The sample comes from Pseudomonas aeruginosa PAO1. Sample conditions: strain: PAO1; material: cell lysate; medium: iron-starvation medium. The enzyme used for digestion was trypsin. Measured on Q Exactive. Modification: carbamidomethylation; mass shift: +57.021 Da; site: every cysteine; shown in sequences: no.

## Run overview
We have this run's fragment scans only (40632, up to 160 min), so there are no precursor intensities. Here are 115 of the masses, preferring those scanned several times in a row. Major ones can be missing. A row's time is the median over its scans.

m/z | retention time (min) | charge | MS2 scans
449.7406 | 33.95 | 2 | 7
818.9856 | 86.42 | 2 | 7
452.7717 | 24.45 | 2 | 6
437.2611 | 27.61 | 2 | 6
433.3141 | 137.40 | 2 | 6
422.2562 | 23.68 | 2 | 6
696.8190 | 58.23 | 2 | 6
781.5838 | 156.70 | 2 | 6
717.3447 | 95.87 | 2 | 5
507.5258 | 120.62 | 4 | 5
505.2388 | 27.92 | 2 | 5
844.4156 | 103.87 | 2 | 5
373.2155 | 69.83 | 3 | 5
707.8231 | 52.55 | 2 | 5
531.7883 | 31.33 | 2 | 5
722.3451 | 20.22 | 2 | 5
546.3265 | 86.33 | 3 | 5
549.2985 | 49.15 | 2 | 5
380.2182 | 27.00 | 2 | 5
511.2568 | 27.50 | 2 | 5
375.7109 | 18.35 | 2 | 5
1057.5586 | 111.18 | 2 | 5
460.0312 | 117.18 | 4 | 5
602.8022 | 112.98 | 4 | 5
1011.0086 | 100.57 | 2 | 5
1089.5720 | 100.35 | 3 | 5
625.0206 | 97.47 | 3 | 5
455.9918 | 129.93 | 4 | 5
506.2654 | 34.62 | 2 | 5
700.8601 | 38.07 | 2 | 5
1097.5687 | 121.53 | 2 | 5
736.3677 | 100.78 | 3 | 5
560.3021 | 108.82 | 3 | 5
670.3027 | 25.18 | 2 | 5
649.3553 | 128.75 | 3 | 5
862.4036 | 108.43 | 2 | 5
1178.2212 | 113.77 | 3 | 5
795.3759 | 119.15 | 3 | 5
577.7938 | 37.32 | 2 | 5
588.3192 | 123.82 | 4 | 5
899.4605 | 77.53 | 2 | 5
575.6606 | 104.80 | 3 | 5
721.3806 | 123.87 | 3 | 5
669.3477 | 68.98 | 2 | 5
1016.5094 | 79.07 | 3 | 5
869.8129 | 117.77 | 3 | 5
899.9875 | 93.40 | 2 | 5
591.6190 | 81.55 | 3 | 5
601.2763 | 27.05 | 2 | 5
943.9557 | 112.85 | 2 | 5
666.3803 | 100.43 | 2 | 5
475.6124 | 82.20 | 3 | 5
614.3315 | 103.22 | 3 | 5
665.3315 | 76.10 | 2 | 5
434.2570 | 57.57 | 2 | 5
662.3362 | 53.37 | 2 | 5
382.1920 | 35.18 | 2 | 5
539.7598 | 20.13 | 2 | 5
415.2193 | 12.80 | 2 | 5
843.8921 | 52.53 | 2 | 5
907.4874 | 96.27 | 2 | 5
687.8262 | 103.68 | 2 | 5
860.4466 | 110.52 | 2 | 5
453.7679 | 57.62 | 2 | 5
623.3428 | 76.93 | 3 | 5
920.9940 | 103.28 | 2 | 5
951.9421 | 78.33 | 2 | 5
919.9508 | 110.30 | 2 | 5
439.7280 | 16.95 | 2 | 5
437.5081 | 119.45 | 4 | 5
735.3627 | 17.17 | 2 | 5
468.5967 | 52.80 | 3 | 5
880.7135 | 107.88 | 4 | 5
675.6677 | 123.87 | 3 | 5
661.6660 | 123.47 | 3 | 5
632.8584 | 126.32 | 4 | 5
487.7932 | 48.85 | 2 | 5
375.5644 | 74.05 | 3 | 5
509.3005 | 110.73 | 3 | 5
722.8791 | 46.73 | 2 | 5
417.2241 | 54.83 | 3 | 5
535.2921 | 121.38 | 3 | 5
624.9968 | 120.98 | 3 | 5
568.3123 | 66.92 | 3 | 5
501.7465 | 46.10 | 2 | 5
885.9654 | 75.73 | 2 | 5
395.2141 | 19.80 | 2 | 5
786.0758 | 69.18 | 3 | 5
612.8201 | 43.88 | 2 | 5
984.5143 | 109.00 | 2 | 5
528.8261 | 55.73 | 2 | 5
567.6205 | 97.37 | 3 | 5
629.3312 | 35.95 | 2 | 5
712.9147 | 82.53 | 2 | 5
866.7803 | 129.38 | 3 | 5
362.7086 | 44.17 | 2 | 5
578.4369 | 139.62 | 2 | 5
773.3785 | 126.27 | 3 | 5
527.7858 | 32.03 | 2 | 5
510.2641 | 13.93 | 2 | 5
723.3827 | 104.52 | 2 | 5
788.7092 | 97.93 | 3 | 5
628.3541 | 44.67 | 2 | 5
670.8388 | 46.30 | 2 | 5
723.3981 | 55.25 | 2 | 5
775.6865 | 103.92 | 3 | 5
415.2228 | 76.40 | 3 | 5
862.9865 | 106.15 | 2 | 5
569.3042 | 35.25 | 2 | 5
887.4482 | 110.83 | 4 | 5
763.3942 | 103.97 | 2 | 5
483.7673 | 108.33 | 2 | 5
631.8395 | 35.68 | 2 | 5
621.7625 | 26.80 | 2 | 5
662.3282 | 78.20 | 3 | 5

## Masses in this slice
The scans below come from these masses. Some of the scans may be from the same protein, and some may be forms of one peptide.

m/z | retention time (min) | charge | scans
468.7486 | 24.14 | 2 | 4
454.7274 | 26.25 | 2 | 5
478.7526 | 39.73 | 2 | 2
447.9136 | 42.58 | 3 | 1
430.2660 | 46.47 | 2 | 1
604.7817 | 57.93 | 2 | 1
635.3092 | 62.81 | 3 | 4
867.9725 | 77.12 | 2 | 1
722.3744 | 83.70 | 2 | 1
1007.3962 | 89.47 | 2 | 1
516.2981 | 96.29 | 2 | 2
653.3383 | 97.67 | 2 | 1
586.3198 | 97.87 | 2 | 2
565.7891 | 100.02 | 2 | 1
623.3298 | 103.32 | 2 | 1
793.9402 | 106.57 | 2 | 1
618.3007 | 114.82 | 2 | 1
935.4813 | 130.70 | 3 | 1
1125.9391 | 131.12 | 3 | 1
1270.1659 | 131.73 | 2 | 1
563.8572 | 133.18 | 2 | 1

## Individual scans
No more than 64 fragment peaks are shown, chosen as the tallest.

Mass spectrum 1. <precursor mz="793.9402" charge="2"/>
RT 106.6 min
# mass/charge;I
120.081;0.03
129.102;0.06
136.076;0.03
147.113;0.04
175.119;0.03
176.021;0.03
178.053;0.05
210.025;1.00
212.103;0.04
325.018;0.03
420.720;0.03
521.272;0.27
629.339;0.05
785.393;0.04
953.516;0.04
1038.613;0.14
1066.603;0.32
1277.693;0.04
Peak labels: 1066.603 [b9], 521.272 [y4], 1038.613 [a9], 129.102 [y1-H2O], 629.339 [b5], 147.113 [y1], 953.516 [b8], 1277.693 [b11], 120.081 [imm. F], 420.720 [b7++], 136.076 [imm. Y]
ID: LFRPDNPLLPNYK
Confidence in the match: confident
Could also be: none in contention

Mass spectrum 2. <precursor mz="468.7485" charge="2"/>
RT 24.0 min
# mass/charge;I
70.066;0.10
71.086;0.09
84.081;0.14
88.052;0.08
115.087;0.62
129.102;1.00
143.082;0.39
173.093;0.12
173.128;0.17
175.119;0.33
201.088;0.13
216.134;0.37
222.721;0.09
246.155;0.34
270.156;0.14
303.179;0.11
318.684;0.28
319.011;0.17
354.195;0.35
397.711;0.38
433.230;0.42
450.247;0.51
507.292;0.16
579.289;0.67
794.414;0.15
Peak labels: 579.289 [y5], 115.087 [a2], 450.247 [y4], 433.230 [y8++], 143.082 [b2], 397.711 [y7++], 216.134 [internal-SK], 354.195 [y6++], 246.155 [y2], 175.119 [y1], 794.414 [y7], 84.081 [imm. K-NH3], 303.179 [y3]
ID: AASKEFGAR
Confidence in the match: confident
Could also be: none in contention

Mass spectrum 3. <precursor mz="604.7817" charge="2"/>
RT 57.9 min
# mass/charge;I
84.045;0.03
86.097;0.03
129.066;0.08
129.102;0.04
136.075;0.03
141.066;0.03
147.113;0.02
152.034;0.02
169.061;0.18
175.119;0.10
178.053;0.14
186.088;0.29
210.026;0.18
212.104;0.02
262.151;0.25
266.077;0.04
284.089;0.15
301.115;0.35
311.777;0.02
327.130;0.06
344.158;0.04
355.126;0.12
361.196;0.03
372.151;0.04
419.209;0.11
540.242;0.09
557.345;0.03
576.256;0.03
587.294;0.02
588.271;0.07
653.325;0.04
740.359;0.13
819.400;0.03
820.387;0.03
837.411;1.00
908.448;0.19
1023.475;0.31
Peak labels: 837.411 [y7], 301.115 [b3], 1023.475 [y9], 186.088 [b2], 262.151 [y2], 908.448 [y8], 169.061 [b2-NH3], 284.089 [b3-NH3], 740.359 [y6], 355.126 [b4-NH3], 419.209 [y7++], 175.119 [y1], 540.242 [y4], 344.158 [a4], 372.151 [b4], 653.325 [y5], 819.400 [y7-H2O], 86.097 [imm. L/I], 84.045 [imm. Q-NH3], 820.387 [y7-NH3], 136.075 [imm. Y]
ID: GQDAPSLYDSR
Confidence in the match: confident
Could also be: none in contention

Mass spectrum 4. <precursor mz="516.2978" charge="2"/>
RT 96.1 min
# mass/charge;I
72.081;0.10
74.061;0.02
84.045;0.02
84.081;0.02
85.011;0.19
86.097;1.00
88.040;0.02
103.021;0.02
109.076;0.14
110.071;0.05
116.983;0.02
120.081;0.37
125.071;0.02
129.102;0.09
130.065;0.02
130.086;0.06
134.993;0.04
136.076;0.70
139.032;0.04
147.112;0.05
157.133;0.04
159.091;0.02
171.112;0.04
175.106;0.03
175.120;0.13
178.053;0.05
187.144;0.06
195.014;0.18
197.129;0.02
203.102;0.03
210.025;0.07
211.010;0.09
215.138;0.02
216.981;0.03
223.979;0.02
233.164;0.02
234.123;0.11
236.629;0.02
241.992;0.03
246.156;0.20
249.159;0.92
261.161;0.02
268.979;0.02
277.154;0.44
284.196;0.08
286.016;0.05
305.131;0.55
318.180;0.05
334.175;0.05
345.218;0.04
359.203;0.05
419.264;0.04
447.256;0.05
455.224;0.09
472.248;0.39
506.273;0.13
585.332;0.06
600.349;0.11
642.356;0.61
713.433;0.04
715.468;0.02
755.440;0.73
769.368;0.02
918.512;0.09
Peak labels: 86.097 [imm. L/I], 249.159 [a2], 755.440 [y7], 136.076 [imm. Y], 642.356 [y6], 277.154 [b2], 472.248 [y4], 246.156 [y2], 175.120 [y1], 455.224 [y4-NH3], 918.512 [y8], 284.196 [internal-LGL], 585.332 [y5], 447.256 [b4], 334.175 [internal-YLG], 419.264 [a4], 84.045 [imm. E-H2O], 236.629 [y4++]
ID: LYLGLPEAR
Confidence in the match: confident
Could also be: none in contention
Further peaks fit a co-eluting peptide: LGFIQISPR/2 at m/z 515.81, with 171.112 [b2], 318.180 [b3], 359.203 [y3], 600.349 [y5], 713.433 [y6]

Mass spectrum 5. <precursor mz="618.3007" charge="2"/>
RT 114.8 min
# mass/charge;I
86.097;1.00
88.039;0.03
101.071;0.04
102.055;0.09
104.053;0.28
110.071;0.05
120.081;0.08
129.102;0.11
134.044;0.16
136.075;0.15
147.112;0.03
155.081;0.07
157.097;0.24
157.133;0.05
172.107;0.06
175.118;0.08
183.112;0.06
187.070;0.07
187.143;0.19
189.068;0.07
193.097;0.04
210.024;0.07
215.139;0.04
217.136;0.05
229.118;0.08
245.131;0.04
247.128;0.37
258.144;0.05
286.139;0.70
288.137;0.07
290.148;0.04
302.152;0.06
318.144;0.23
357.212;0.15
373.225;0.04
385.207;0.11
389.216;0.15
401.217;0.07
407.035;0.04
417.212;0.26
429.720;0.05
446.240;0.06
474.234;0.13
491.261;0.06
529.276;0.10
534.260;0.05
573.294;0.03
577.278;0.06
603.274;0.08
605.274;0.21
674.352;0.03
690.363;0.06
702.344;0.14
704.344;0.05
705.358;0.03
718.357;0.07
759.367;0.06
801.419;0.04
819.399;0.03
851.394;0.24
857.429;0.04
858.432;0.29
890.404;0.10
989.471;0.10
Peak labels: 86.097 [imm. L/I], 286.139 [b3], 247.128 [y2], 858.432 [b9], 104.053 [imm. M], 417.212 [internal-VPGY], 157.097 [b2], 851.394 [y8], 318.144 [internal-PGY], 605.274 [internal-PGYVGM], 134.044 [y1], 136.075 [imm. Y], 357.212 [a4], 702.344 [b7], 474.234 [internal-PGYVG], 129.102 [a2], 385.207 [b4], 989.471 [b10], 102.055 [imm. E], 229.118 [y2-H2O], 288.137 [internal-VGM], 155.081 [internal-PG], 187.070 [internal-GE], 189.068 [internal-GM], 302.152 [internal-GML], 258.144 [a3], 534.260 [y5], 217.136 [internal-ML-CO], 801.419 [b8], 245.131 [internal-ML], 674.352 [a7], 88.039 [imm. D]
ID: VGEVPGYVGMLD
Confidence in the match: confident
Could also be: none in contention

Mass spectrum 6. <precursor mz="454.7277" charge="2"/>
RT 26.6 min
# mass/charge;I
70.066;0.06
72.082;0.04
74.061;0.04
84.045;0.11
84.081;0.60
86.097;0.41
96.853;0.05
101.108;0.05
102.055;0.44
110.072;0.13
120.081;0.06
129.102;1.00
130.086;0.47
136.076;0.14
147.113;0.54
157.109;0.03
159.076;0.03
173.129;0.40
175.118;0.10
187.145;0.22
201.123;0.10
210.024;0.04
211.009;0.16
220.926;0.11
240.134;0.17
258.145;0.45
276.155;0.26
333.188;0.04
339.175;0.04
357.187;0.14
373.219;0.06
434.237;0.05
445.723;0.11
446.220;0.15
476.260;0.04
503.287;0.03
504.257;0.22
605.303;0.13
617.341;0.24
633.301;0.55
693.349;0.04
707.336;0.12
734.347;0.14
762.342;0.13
Peak labels: 129.102 [y1-H2O], 84.081 [imm. K-NH3], 633.301 [b5], 147.113 [y1], 130.086 [y1-NH3], 258.145 [y2-H2O], 102.055 [imm. E], 276.155 [y2], 504.257 [b4], 357.187 [b3], 734.347 [a6], 762.342 [b6], 605.303 [a5], 445.723 [precursor-H2O++], 84.045 [imm. E-H2O], 120.081 [imm. F], 101.108 [imm. K], 476.260 [a4], 339.175 [b3-H2O]
ID: RAEFEEK
Confidence in the match: probable
Could also be: none in contention

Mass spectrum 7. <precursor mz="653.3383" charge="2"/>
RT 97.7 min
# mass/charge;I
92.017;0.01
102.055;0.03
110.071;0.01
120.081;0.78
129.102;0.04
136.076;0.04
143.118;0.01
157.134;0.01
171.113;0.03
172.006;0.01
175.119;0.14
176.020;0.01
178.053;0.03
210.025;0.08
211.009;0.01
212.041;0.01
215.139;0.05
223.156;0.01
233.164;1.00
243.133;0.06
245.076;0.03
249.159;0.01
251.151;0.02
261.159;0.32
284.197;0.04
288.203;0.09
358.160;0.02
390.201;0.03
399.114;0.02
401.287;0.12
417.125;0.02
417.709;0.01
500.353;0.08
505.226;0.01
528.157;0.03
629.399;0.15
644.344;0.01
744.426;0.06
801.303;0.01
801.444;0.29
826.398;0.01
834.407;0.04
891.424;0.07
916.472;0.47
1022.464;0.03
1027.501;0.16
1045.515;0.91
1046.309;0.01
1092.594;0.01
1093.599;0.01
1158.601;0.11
Peak labels: 233.164 [a2], 1045.515 [y9], 120.081 [imm. F], 916.472 [y8], 261.159 [b2], 801.444 [y7], 1027.501 [y9-H2O], 629.399 [y5], 175.119 [y1], 401.287 [y3], 1158.601 [y10], 288.203 [y2], 500.353 [y4], 744.426 [y6], 243.133 [internal-LE], 215.139 [internal-LE-CO], 390.201 [b3], 102.055 [imm. E], 245.076 [internal-ED], 417.125 [internal-EDGD], 358.160 [internal-LED], 505.226 [b4]
ID: FLEDGDEVILR
Confidence in the match: confident
Could also be: none in contention

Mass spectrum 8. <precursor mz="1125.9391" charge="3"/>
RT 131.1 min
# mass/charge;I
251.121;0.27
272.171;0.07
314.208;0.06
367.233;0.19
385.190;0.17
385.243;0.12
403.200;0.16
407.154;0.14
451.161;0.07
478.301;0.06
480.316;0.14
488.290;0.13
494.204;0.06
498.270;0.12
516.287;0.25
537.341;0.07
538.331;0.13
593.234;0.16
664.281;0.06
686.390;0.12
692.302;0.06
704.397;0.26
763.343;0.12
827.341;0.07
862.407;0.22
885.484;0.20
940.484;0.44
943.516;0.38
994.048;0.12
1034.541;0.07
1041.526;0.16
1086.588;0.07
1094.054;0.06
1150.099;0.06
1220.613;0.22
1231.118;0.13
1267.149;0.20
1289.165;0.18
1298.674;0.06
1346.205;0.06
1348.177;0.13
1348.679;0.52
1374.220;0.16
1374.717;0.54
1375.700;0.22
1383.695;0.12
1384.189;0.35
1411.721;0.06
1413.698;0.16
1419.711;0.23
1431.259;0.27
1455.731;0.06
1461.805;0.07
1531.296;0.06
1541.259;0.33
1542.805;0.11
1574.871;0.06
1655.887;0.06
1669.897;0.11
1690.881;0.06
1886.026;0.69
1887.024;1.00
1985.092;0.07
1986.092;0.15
Peak labels: 1887.024 [y17 M+1], 1886.026 [y17], 943.516 [y17++], 704.397 [y6], 516.287 [b5], 1220.613 [y11], 1289.165 [y22++], 385.190 [b4-H2O], 403.200 [b4], 593.234 [internal-DYQW], 1374.220 [y24++], 1986.092 [y18 M+1], 407.154 [internal-DYQ], 488.290 [a5], 686.390 [b7], 498.270 [b5-H2O], 1461.805 [y13], 1985.092 [y18], 1034.541 [y9], 314.208 [y3-NH3], 478.301 [y4], 1574.871 [y14]
ID: LAMSLLGIDYQWVPVDILKGETQTPEFLAK
Confidence in the match: probable
Could also be: none in contention

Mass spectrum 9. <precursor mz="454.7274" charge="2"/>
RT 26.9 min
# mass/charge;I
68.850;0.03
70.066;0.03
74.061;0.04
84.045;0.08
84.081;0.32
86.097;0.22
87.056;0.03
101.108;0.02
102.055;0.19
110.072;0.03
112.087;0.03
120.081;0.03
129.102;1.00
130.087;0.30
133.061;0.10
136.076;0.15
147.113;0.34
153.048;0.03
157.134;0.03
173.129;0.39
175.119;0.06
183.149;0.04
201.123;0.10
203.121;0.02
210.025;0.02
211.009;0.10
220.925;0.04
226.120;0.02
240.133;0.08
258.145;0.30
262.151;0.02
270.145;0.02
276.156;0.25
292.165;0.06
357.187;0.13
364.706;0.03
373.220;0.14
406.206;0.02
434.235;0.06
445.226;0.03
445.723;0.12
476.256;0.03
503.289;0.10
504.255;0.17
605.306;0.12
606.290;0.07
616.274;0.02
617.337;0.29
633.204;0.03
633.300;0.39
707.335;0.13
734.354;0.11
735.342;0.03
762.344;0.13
The same precursor as scan 6 and at about the same time. The peaks in common include that scan's b3, b4, b5, b6, y1 and y2.
Peak labels: 129.102 [y1-H2O], 633.300 [b5], 147.113 [y1], 84.081 [imm. K-NH3], 258.145 [y2-H2O], 130.087 [y1-NH3], 276.156 [y2], 102.055 [imm. E], 504.255 [b4], 762.344 [b6], 357.187 [b3], 605.306 [a5], 445.723 [precursor-H2O++], 84.045 [imm. E-H2O], 112.087 [imm. R-NH3], 120.081 [imm. F], 101.108 [imm. K], 616.274 [b5-NH3]
ID: RAEFEEK
Confidence in the match: probable
Could also be: none in contention

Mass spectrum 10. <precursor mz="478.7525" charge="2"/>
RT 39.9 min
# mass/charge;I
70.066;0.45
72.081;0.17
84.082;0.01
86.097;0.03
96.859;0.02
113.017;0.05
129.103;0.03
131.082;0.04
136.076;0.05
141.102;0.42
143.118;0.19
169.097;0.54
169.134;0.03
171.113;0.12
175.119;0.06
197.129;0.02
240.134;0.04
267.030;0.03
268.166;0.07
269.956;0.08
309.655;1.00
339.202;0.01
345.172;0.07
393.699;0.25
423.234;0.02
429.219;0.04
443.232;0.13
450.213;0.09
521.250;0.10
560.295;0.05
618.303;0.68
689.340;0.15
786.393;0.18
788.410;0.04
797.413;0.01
Peak labels: 169.097 [b2], 70.066 [imm. P], 141.102 [a2], 72.081 [imm. V], 689.340 [y5], 443.232 [y7++], 268.166 [b3], 345.172 [y5++], 175.119 [y1], 560.295 [y4], 788.410 [y6], 169.134 [internal-PV-CO], 197.129 [internal-PV], 423.234 [y3]
ID: APVEHFTR
Confidence in the match: confident
Could also be: none in contention

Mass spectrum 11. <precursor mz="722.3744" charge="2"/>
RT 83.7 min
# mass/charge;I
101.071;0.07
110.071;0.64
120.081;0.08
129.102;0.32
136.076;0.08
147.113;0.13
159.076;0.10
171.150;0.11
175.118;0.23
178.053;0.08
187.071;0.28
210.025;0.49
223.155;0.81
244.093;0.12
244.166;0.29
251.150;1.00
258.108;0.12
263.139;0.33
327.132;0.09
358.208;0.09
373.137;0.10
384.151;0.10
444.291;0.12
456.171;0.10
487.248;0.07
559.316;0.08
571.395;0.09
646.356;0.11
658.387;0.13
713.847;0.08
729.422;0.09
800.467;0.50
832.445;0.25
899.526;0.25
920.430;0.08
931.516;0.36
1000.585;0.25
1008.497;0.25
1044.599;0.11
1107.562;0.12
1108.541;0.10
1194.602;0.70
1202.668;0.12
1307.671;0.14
Peak labels: 800.467 [y9], 129.102 [y1-H2O], 187.071 [b2], 899.526 [y10], 1000.585 [y11], 658.387 [y7], 147.113 [y1], 258.108 [b3], 373.137 [b4], 159.076 [a2], 729.422 [y8], 101.071 [imm. Q]
ID: ADADATVAALQAAGAK
Confidence in the match: confident
Could also be: none in contention

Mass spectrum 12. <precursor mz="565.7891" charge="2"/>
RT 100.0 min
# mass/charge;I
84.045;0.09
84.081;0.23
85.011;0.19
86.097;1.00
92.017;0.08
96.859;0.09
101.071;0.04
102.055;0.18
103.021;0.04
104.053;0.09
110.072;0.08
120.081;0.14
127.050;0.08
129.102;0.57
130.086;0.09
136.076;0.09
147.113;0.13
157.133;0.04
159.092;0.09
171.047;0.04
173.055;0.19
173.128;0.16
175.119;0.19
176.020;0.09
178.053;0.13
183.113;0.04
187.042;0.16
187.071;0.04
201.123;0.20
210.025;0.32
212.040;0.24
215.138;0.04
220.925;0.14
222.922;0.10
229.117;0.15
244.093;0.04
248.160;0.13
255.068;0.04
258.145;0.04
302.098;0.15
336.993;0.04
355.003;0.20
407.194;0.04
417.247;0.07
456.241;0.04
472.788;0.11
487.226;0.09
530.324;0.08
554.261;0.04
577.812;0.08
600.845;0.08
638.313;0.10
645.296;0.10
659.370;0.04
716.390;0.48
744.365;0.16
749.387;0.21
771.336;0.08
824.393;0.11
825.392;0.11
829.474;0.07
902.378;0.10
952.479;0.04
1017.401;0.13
Peak labels: 86.097 [imm. L/I], 716.390 [y6], 175.119 [y1], 173.055 [b2], 102.055 [imm. E], 302.098 [b3], 84.045 [imm. E-H2O], 530.324 [y4], 829.474 [y7], 417.247 [y3], 659.370 [y5]
ID: GDELGELLER
Confidence in the match: confident
Could also be: none in contention

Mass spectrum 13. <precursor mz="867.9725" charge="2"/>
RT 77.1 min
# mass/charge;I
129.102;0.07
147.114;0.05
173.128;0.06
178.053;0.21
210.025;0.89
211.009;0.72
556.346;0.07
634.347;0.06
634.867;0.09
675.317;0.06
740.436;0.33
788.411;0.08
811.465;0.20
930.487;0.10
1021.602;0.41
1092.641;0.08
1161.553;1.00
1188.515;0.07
Peak labels: 1021.602 [y10], 740.436 [y7], 811.465 [y8], 1092.641 [y11], 556.346 [y5], 129.102 [y1-H2O], 173.128 [a2], 147.114 [y1]
ID: SLQAGGEAPIAPSPIQAK
Confidence in the match: probable
Could also be: none in contention

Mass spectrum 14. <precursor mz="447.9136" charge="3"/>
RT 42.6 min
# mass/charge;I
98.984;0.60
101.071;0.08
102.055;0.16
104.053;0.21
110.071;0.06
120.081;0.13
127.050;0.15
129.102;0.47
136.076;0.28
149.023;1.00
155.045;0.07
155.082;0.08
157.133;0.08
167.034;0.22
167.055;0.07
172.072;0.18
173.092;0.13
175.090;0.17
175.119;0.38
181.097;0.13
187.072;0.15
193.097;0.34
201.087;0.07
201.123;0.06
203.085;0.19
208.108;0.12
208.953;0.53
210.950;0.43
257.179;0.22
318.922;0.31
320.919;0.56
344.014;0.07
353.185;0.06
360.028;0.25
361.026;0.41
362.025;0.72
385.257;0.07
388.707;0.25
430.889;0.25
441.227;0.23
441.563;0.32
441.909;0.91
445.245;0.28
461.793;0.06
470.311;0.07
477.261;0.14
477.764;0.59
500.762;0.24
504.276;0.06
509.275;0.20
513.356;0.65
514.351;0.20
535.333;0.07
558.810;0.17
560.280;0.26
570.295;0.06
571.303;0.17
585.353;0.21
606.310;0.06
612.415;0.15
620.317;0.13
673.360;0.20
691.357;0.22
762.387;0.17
Peak labels: 441.909 [precursor-H2O+++], 175.119 [y1], 445.245 [y8++], 388.707 [y7++], 500.762 [y9-NH3++], 509.275 [y9++], 558.810 [y10++], 102.055 [imm. E], 208.108 [b2-H2O], 101.071 [a1], 353.185 [y6++]
ID: QPVQLASGETRR
Confidence in the match: probable
Could also be: none in contention

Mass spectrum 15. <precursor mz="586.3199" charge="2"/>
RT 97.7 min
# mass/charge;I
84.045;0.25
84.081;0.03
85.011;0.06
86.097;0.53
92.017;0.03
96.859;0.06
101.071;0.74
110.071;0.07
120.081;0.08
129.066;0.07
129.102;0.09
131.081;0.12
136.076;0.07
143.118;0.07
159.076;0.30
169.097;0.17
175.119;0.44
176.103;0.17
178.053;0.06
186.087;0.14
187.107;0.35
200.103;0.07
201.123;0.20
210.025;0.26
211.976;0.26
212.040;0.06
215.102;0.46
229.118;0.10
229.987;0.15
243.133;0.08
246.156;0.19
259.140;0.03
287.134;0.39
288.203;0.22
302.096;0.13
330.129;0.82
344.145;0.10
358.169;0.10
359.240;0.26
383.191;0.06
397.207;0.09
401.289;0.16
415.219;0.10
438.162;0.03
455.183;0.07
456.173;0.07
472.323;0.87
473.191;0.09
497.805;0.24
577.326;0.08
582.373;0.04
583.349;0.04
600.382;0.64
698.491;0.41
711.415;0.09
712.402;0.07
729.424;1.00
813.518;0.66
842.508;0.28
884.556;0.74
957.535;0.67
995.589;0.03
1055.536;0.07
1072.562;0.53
Peak labels: 729.424 [y6], 472.323 [y4], 330.129 [b3], 101.071 [imm. Q], 957.535 [y8], 600.382 [y5], 86.097 [imm. L/I], 1072.562 [y9], 215.102 [b2], 175.119 [y1], 187.107 [a2], 842.508 [y7], 84.045 [imm. E-H2O], 288.203 [y2], 201.123 [internal-DL-CO], 401.289 [y3], 229.118 [internal-DL], 344.145 [internal-DDL], 473.191 [internal-DDLE], 711.415 [y6-H2O], 243.133 [internal-LE], 712.402 [y6-NH3], 200.103 [internal-QA], 1055.536 [y9-NH3]
ID: VDDLEQAILR
Confidence in the match: confident
Could also be: none in contention
Further peaks fit a co-eluting peptide: TGQADLILLAR/2 at m/z 585.85, with 159.076 [b2], 246.156 [y2], 287.134 [b3], 358.169 [b4], 359.240 [y3], 698.491 [y6], 813.518 [y7], 884.556 [y8]

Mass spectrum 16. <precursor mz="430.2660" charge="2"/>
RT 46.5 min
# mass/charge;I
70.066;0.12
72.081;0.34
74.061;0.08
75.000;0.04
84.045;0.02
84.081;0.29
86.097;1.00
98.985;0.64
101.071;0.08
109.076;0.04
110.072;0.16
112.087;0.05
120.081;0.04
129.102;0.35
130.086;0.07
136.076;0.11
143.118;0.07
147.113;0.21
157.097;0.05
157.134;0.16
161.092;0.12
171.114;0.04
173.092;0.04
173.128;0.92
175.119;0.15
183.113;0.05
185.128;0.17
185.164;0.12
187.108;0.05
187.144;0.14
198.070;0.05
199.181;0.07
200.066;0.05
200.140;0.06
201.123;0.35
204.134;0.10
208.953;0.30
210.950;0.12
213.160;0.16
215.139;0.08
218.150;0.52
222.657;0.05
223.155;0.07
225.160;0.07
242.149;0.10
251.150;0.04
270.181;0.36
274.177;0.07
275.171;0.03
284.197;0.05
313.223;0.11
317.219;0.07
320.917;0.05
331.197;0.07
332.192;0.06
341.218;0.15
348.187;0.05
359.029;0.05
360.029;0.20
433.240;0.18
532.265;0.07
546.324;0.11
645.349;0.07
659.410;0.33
Peak labels: 86.097 [imm. L/I], 173.128 [a2], 218.150 [y2], 201.123 [b2], 129.102 [y1-H2O], 72.081 [imm. V], 659.410 [y7], 84.081 [imm. K-NH3], 147.113 [y1], 433.240 [y5], 213.160 [internal-VL], 187.144 [internal-IT-CO], 185.164 [internal-VL-CO], 546.324 [y6], 215.139 [internal-IT], 74.061 [a1], 130.086 [y1-NH3], 200.140 [y2-H2O], 332.192 [y4], 183.113 [b2-H2O], 275.171 [y3]
ID: TVLITGGAK
Confidence in the match: confident
Could also be: none in contention

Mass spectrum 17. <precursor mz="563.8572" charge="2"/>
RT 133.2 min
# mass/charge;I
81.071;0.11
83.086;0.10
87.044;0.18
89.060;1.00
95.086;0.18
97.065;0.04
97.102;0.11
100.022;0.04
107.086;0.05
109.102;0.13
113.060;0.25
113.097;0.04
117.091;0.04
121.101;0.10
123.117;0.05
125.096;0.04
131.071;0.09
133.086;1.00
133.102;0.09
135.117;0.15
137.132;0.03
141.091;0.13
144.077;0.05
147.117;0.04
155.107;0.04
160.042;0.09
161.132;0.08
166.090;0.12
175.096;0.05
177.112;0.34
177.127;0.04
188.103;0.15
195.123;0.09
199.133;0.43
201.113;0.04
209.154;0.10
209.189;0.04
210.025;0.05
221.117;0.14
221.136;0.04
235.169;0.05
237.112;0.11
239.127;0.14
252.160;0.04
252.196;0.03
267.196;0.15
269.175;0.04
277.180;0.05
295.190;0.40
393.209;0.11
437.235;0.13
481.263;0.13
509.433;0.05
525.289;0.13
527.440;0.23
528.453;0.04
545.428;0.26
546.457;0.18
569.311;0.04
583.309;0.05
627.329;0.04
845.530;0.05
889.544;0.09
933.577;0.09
Peak labels: no assignments
ID: unassigned

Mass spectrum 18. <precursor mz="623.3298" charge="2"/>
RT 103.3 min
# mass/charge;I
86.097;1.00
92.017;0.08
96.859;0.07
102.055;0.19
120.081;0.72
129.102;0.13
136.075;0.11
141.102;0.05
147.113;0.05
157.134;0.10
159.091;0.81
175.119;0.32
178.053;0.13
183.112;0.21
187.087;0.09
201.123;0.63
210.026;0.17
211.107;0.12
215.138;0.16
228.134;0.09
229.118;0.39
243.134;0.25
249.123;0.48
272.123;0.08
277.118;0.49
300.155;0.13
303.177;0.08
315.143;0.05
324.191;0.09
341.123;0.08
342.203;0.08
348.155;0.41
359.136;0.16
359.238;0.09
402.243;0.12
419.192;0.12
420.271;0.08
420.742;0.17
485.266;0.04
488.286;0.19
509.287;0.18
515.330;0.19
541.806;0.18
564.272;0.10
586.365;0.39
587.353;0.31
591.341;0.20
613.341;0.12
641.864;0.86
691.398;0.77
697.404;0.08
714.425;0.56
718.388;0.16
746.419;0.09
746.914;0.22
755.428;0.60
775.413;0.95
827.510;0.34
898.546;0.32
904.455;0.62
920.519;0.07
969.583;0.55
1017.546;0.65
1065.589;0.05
Peak labels: 86.097 [imm. L/I], 775.413 [y7], 1017.546 [y9], 201.123 [a2], 904.455 [y8], 229.118 [b2], 175.119 [y1], 587.353 [y5], 102.055 [a1], 488.286 [y4], 718.388 [y6], 300.155 [internal-LEG], 211.107 [b2-H2O], 324.191 [b3-H2O], 359.238 [y3], 342.203 [b3]
ID: EVLEGMVELAR
Confidence in the match: confident
Could also be: none in contention
Further peaks fit a co-eluting peptide: FEAALQALVQR/2 at m/z 623.35, with 277.118 [b2], 303.177 [y2], 348.155 [b3], 402.243 [y3], 419.192 [b4], 515.330 [y4], 586.365 [y5], 714.425 [y6], 827.510 [y7], 898.546 [y8], 969.583 [y9]

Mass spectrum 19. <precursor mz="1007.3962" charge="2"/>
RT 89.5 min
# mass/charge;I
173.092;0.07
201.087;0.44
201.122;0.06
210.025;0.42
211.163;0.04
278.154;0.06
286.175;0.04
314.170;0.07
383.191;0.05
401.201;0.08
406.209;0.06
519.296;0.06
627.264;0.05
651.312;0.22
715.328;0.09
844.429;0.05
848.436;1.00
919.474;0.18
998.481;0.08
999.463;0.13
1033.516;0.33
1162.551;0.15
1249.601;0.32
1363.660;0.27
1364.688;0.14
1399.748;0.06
Peak labels: no assignments
ID: no confident match

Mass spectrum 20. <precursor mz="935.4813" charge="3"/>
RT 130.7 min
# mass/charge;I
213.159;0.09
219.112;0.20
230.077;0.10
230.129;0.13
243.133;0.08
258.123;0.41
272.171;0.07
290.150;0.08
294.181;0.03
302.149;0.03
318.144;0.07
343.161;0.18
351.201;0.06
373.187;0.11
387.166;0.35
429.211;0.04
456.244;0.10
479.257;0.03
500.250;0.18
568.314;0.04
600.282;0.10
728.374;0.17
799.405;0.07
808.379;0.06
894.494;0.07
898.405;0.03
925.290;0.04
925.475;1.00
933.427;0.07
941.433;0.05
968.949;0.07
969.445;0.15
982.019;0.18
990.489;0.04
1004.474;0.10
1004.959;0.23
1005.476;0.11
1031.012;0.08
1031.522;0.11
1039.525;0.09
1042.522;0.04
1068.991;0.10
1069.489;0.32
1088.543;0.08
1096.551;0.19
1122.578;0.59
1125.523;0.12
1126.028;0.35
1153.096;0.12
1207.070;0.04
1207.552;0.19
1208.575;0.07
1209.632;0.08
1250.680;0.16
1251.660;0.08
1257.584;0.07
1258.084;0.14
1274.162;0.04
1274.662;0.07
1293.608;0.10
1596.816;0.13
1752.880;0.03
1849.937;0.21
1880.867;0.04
Peak labels: 925.475 [y17++], 1122.578 [y10], 258.123 [b2], 387.166 [b3], 1849.937 [y17], 219.112 [internal-AF], 1096.551 [y20++], 982.019 [y18++], 500.250 [b4], 343.161 [internal-LND], 1250.680 [y11], 230.129 [a2], 1596.816 [y14], 1153.096 [y21++], 1031.522 [y19-NH3++ M+1], 230.077 [internal-ND], 456.244 [internal-LLND], 600.282 [internal-PGVSCV], 1039.525 [y19++], 1209.632 [y22++], 243.133 [internal-EL], 1031.012 [y19-NH3++], 272.171 [y2], 1274.662 [y23++ M+1], 894.494 [y8], 429.211 [internal-WEL], 1274.162 [y23++], 1752.880 [y16]
ID: AWELLNDIPGVSCVKPMGALYAFPR
Confidence in the match: confident
Could also be: none in contention

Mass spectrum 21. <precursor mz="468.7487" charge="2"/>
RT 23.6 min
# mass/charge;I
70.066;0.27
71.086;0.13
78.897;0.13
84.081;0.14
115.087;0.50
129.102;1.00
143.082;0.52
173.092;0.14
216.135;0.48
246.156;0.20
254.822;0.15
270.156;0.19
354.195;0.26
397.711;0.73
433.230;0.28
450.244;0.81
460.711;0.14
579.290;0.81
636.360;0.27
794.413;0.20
Same precursor as scan 2 and at about the same time. Shared peaks include scan 2's b2, y2, y4, y5, y6++, y7, y7++ and y8++.
Peak labels: 450.244 [y4], 579.290 [y5], 397.711 [y7++], 143.082 [b2], 115.087 [a2], 216.135 [internal-SK], 433.230 [y8++], 354.195 [y6++], 246.156 [y2], 794.413 [y7], 84.081 [imm. K-NH3]
ID: AASKEFGAR
Confidence in the match: confident
Could also be: none in contention

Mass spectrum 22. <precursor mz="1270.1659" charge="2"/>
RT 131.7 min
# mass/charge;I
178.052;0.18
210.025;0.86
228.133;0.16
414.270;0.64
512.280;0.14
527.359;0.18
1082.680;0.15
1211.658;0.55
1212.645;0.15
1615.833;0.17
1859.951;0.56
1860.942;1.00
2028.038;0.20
Peak labels: 1860.942 [y16 M+1], 1859.951 [y16], 1211.658 [y10], 2028.038 [y18], 1615.833 [y14], 228.133 [b2], 512.280 [b5]
ID: LNIGNPAPFGFEAPEEILQDVIR
Confidence in the match: possible
Could also be: none in contention

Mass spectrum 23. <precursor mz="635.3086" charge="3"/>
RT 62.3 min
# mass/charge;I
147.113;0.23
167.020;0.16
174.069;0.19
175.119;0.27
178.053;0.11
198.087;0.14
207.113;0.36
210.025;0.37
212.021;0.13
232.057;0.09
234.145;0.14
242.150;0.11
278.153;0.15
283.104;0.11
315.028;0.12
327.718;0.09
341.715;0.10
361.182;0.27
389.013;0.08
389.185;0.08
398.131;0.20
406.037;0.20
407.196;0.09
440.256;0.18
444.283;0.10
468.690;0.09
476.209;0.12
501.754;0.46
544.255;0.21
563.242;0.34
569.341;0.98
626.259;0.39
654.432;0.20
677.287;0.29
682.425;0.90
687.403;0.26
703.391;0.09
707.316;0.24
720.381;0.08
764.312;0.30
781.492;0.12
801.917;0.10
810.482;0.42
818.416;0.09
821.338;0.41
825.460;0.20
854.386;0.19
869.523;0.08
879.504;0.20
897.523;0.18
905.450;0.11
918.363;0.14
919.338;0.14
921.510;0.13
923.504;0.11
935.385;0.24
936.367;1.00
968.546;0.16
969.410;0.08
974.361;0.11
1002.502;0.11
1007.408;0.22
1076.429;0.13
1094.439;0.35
Peak labels: no assignments
ID: not identified
Some peaks fit a peptide that may have been co-isolated: IRDLALQSANGSNSDADR/3 at m/z 634.98, with 175.119 [y1], 361.182 [y3], 476.209 [y4], 563.242 [y5], 569.341 [b5], 677.287 [y6], 682.425 [b6], 764.312 [y7], 810.482 [b7], 821.338 [y8], 935.385 [y9], 968.546 [b9]

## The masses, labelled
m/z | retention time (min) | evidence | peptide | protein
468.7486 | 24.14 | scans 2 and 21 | AASKEFGAR | Probable short-chain dehydrogenase (Q9HZS9)
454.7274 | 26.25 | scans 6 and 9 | RAEFEEK | Probable glutathione S-transferase (Q9I370)
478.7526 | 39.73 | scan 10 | APVEHFTR | Probable short-chain dehydrogenase (Q9HZS9)
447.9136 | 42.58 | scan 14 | QPVQLASGETRR | fahA
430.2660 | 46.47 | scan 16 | TVLITGGAK | Probable short-chain dehydrogenase (Q9HZS9)
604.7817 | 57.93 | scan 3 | GQDAPSLYDSR | Flagellar protein FlgN (Q9HYP4)
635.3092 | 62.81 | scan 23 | not assigned | -
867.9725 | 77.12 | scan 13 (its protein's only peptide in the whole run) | SLQAGGEAPIAPSPIQAK | morB (rests on one peptide)
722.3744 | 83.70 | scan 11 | ADADATVAALQAAGAK | Probable short-chain dehydrogenase (Q9HZS9)
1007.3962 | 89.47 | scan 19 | not assigned | -
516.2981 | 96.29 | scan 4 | LYLGLPEAR | Probable glutathione S-transferase (Q9I370)
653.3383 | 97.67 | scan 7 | FLEDGDEVILR | fahA
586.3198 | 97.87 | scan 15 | VDDLEQAILR | Glutamate-pyruvate aminotransferase AlaA (Q9I015)
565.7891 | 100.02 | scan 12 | GDELGELLER | Flagellar protein FlgN (Q9HYP4)
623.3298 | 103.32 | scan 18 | EVLEGMVELAR | Glutamate-pyruvate aminotransferase AlaA (Q9I015)
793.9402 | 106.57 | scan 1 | LFRPDNPLLPNYK | fahA
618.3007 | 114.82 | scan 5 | VGEVPGYVGMLD | Probable glutathione S-transferase (Q9I370)
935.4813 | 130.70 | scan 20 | AWELLNDIPGVSCVKPMGALYAFPR | Glutamate-pyruvate aminotransferase AlaA (Q9I015)
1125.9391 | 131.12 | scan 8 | LAMSLLGIDYQWVPVDILKGETQTPEFLAK | Probable glutathione S-transferase (Q9I370)
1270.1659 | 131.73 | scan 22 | LNIGNPAPFGFEAPEEILQDVIR (uncertain) | Glutamate-pyruvate aminotransferase AlaA (Q9I015), if the peptide is right
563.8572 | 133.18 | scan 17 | not assigned | -

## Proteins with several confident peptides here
- Scans 1, 7 and 14: 3 peptides of fumarylacetoacetase (fahA, Q9I2A2). These scans cover residues 141-153 and 381-403 of its 432 residues.
- Scans 2, 10, 11, 16 and 21: 4 peptides of Probable short-chain dehydrogenase (PA2918, Q9HZS9). These scans cover residues 10-18, 47-62 and 164-180 of its 257 residues.
- Scans 3 and 12: 2 peptides of Flagellar protein FlgN (PA3352, Q9HYP4). These scans cover residues 94-103 and 131-141 of its 156 residues.
- Scans 4, 5, 6, 8 and 9: 4 peptides of Probable glutathione S-transferase (PA1655, Q9I370). These scans cover residues 18-47, 114-129 and 189-200 of its 200 residues.
- Scans 15, 18 and 20: 3 peptides of Glutamate-pyruvate aminotransferase AlaA (PA2828, Q9I015). These scans cover residues 187-197, 312-336 and 384-393 of its 403 residues. Scan 22 may belong here too.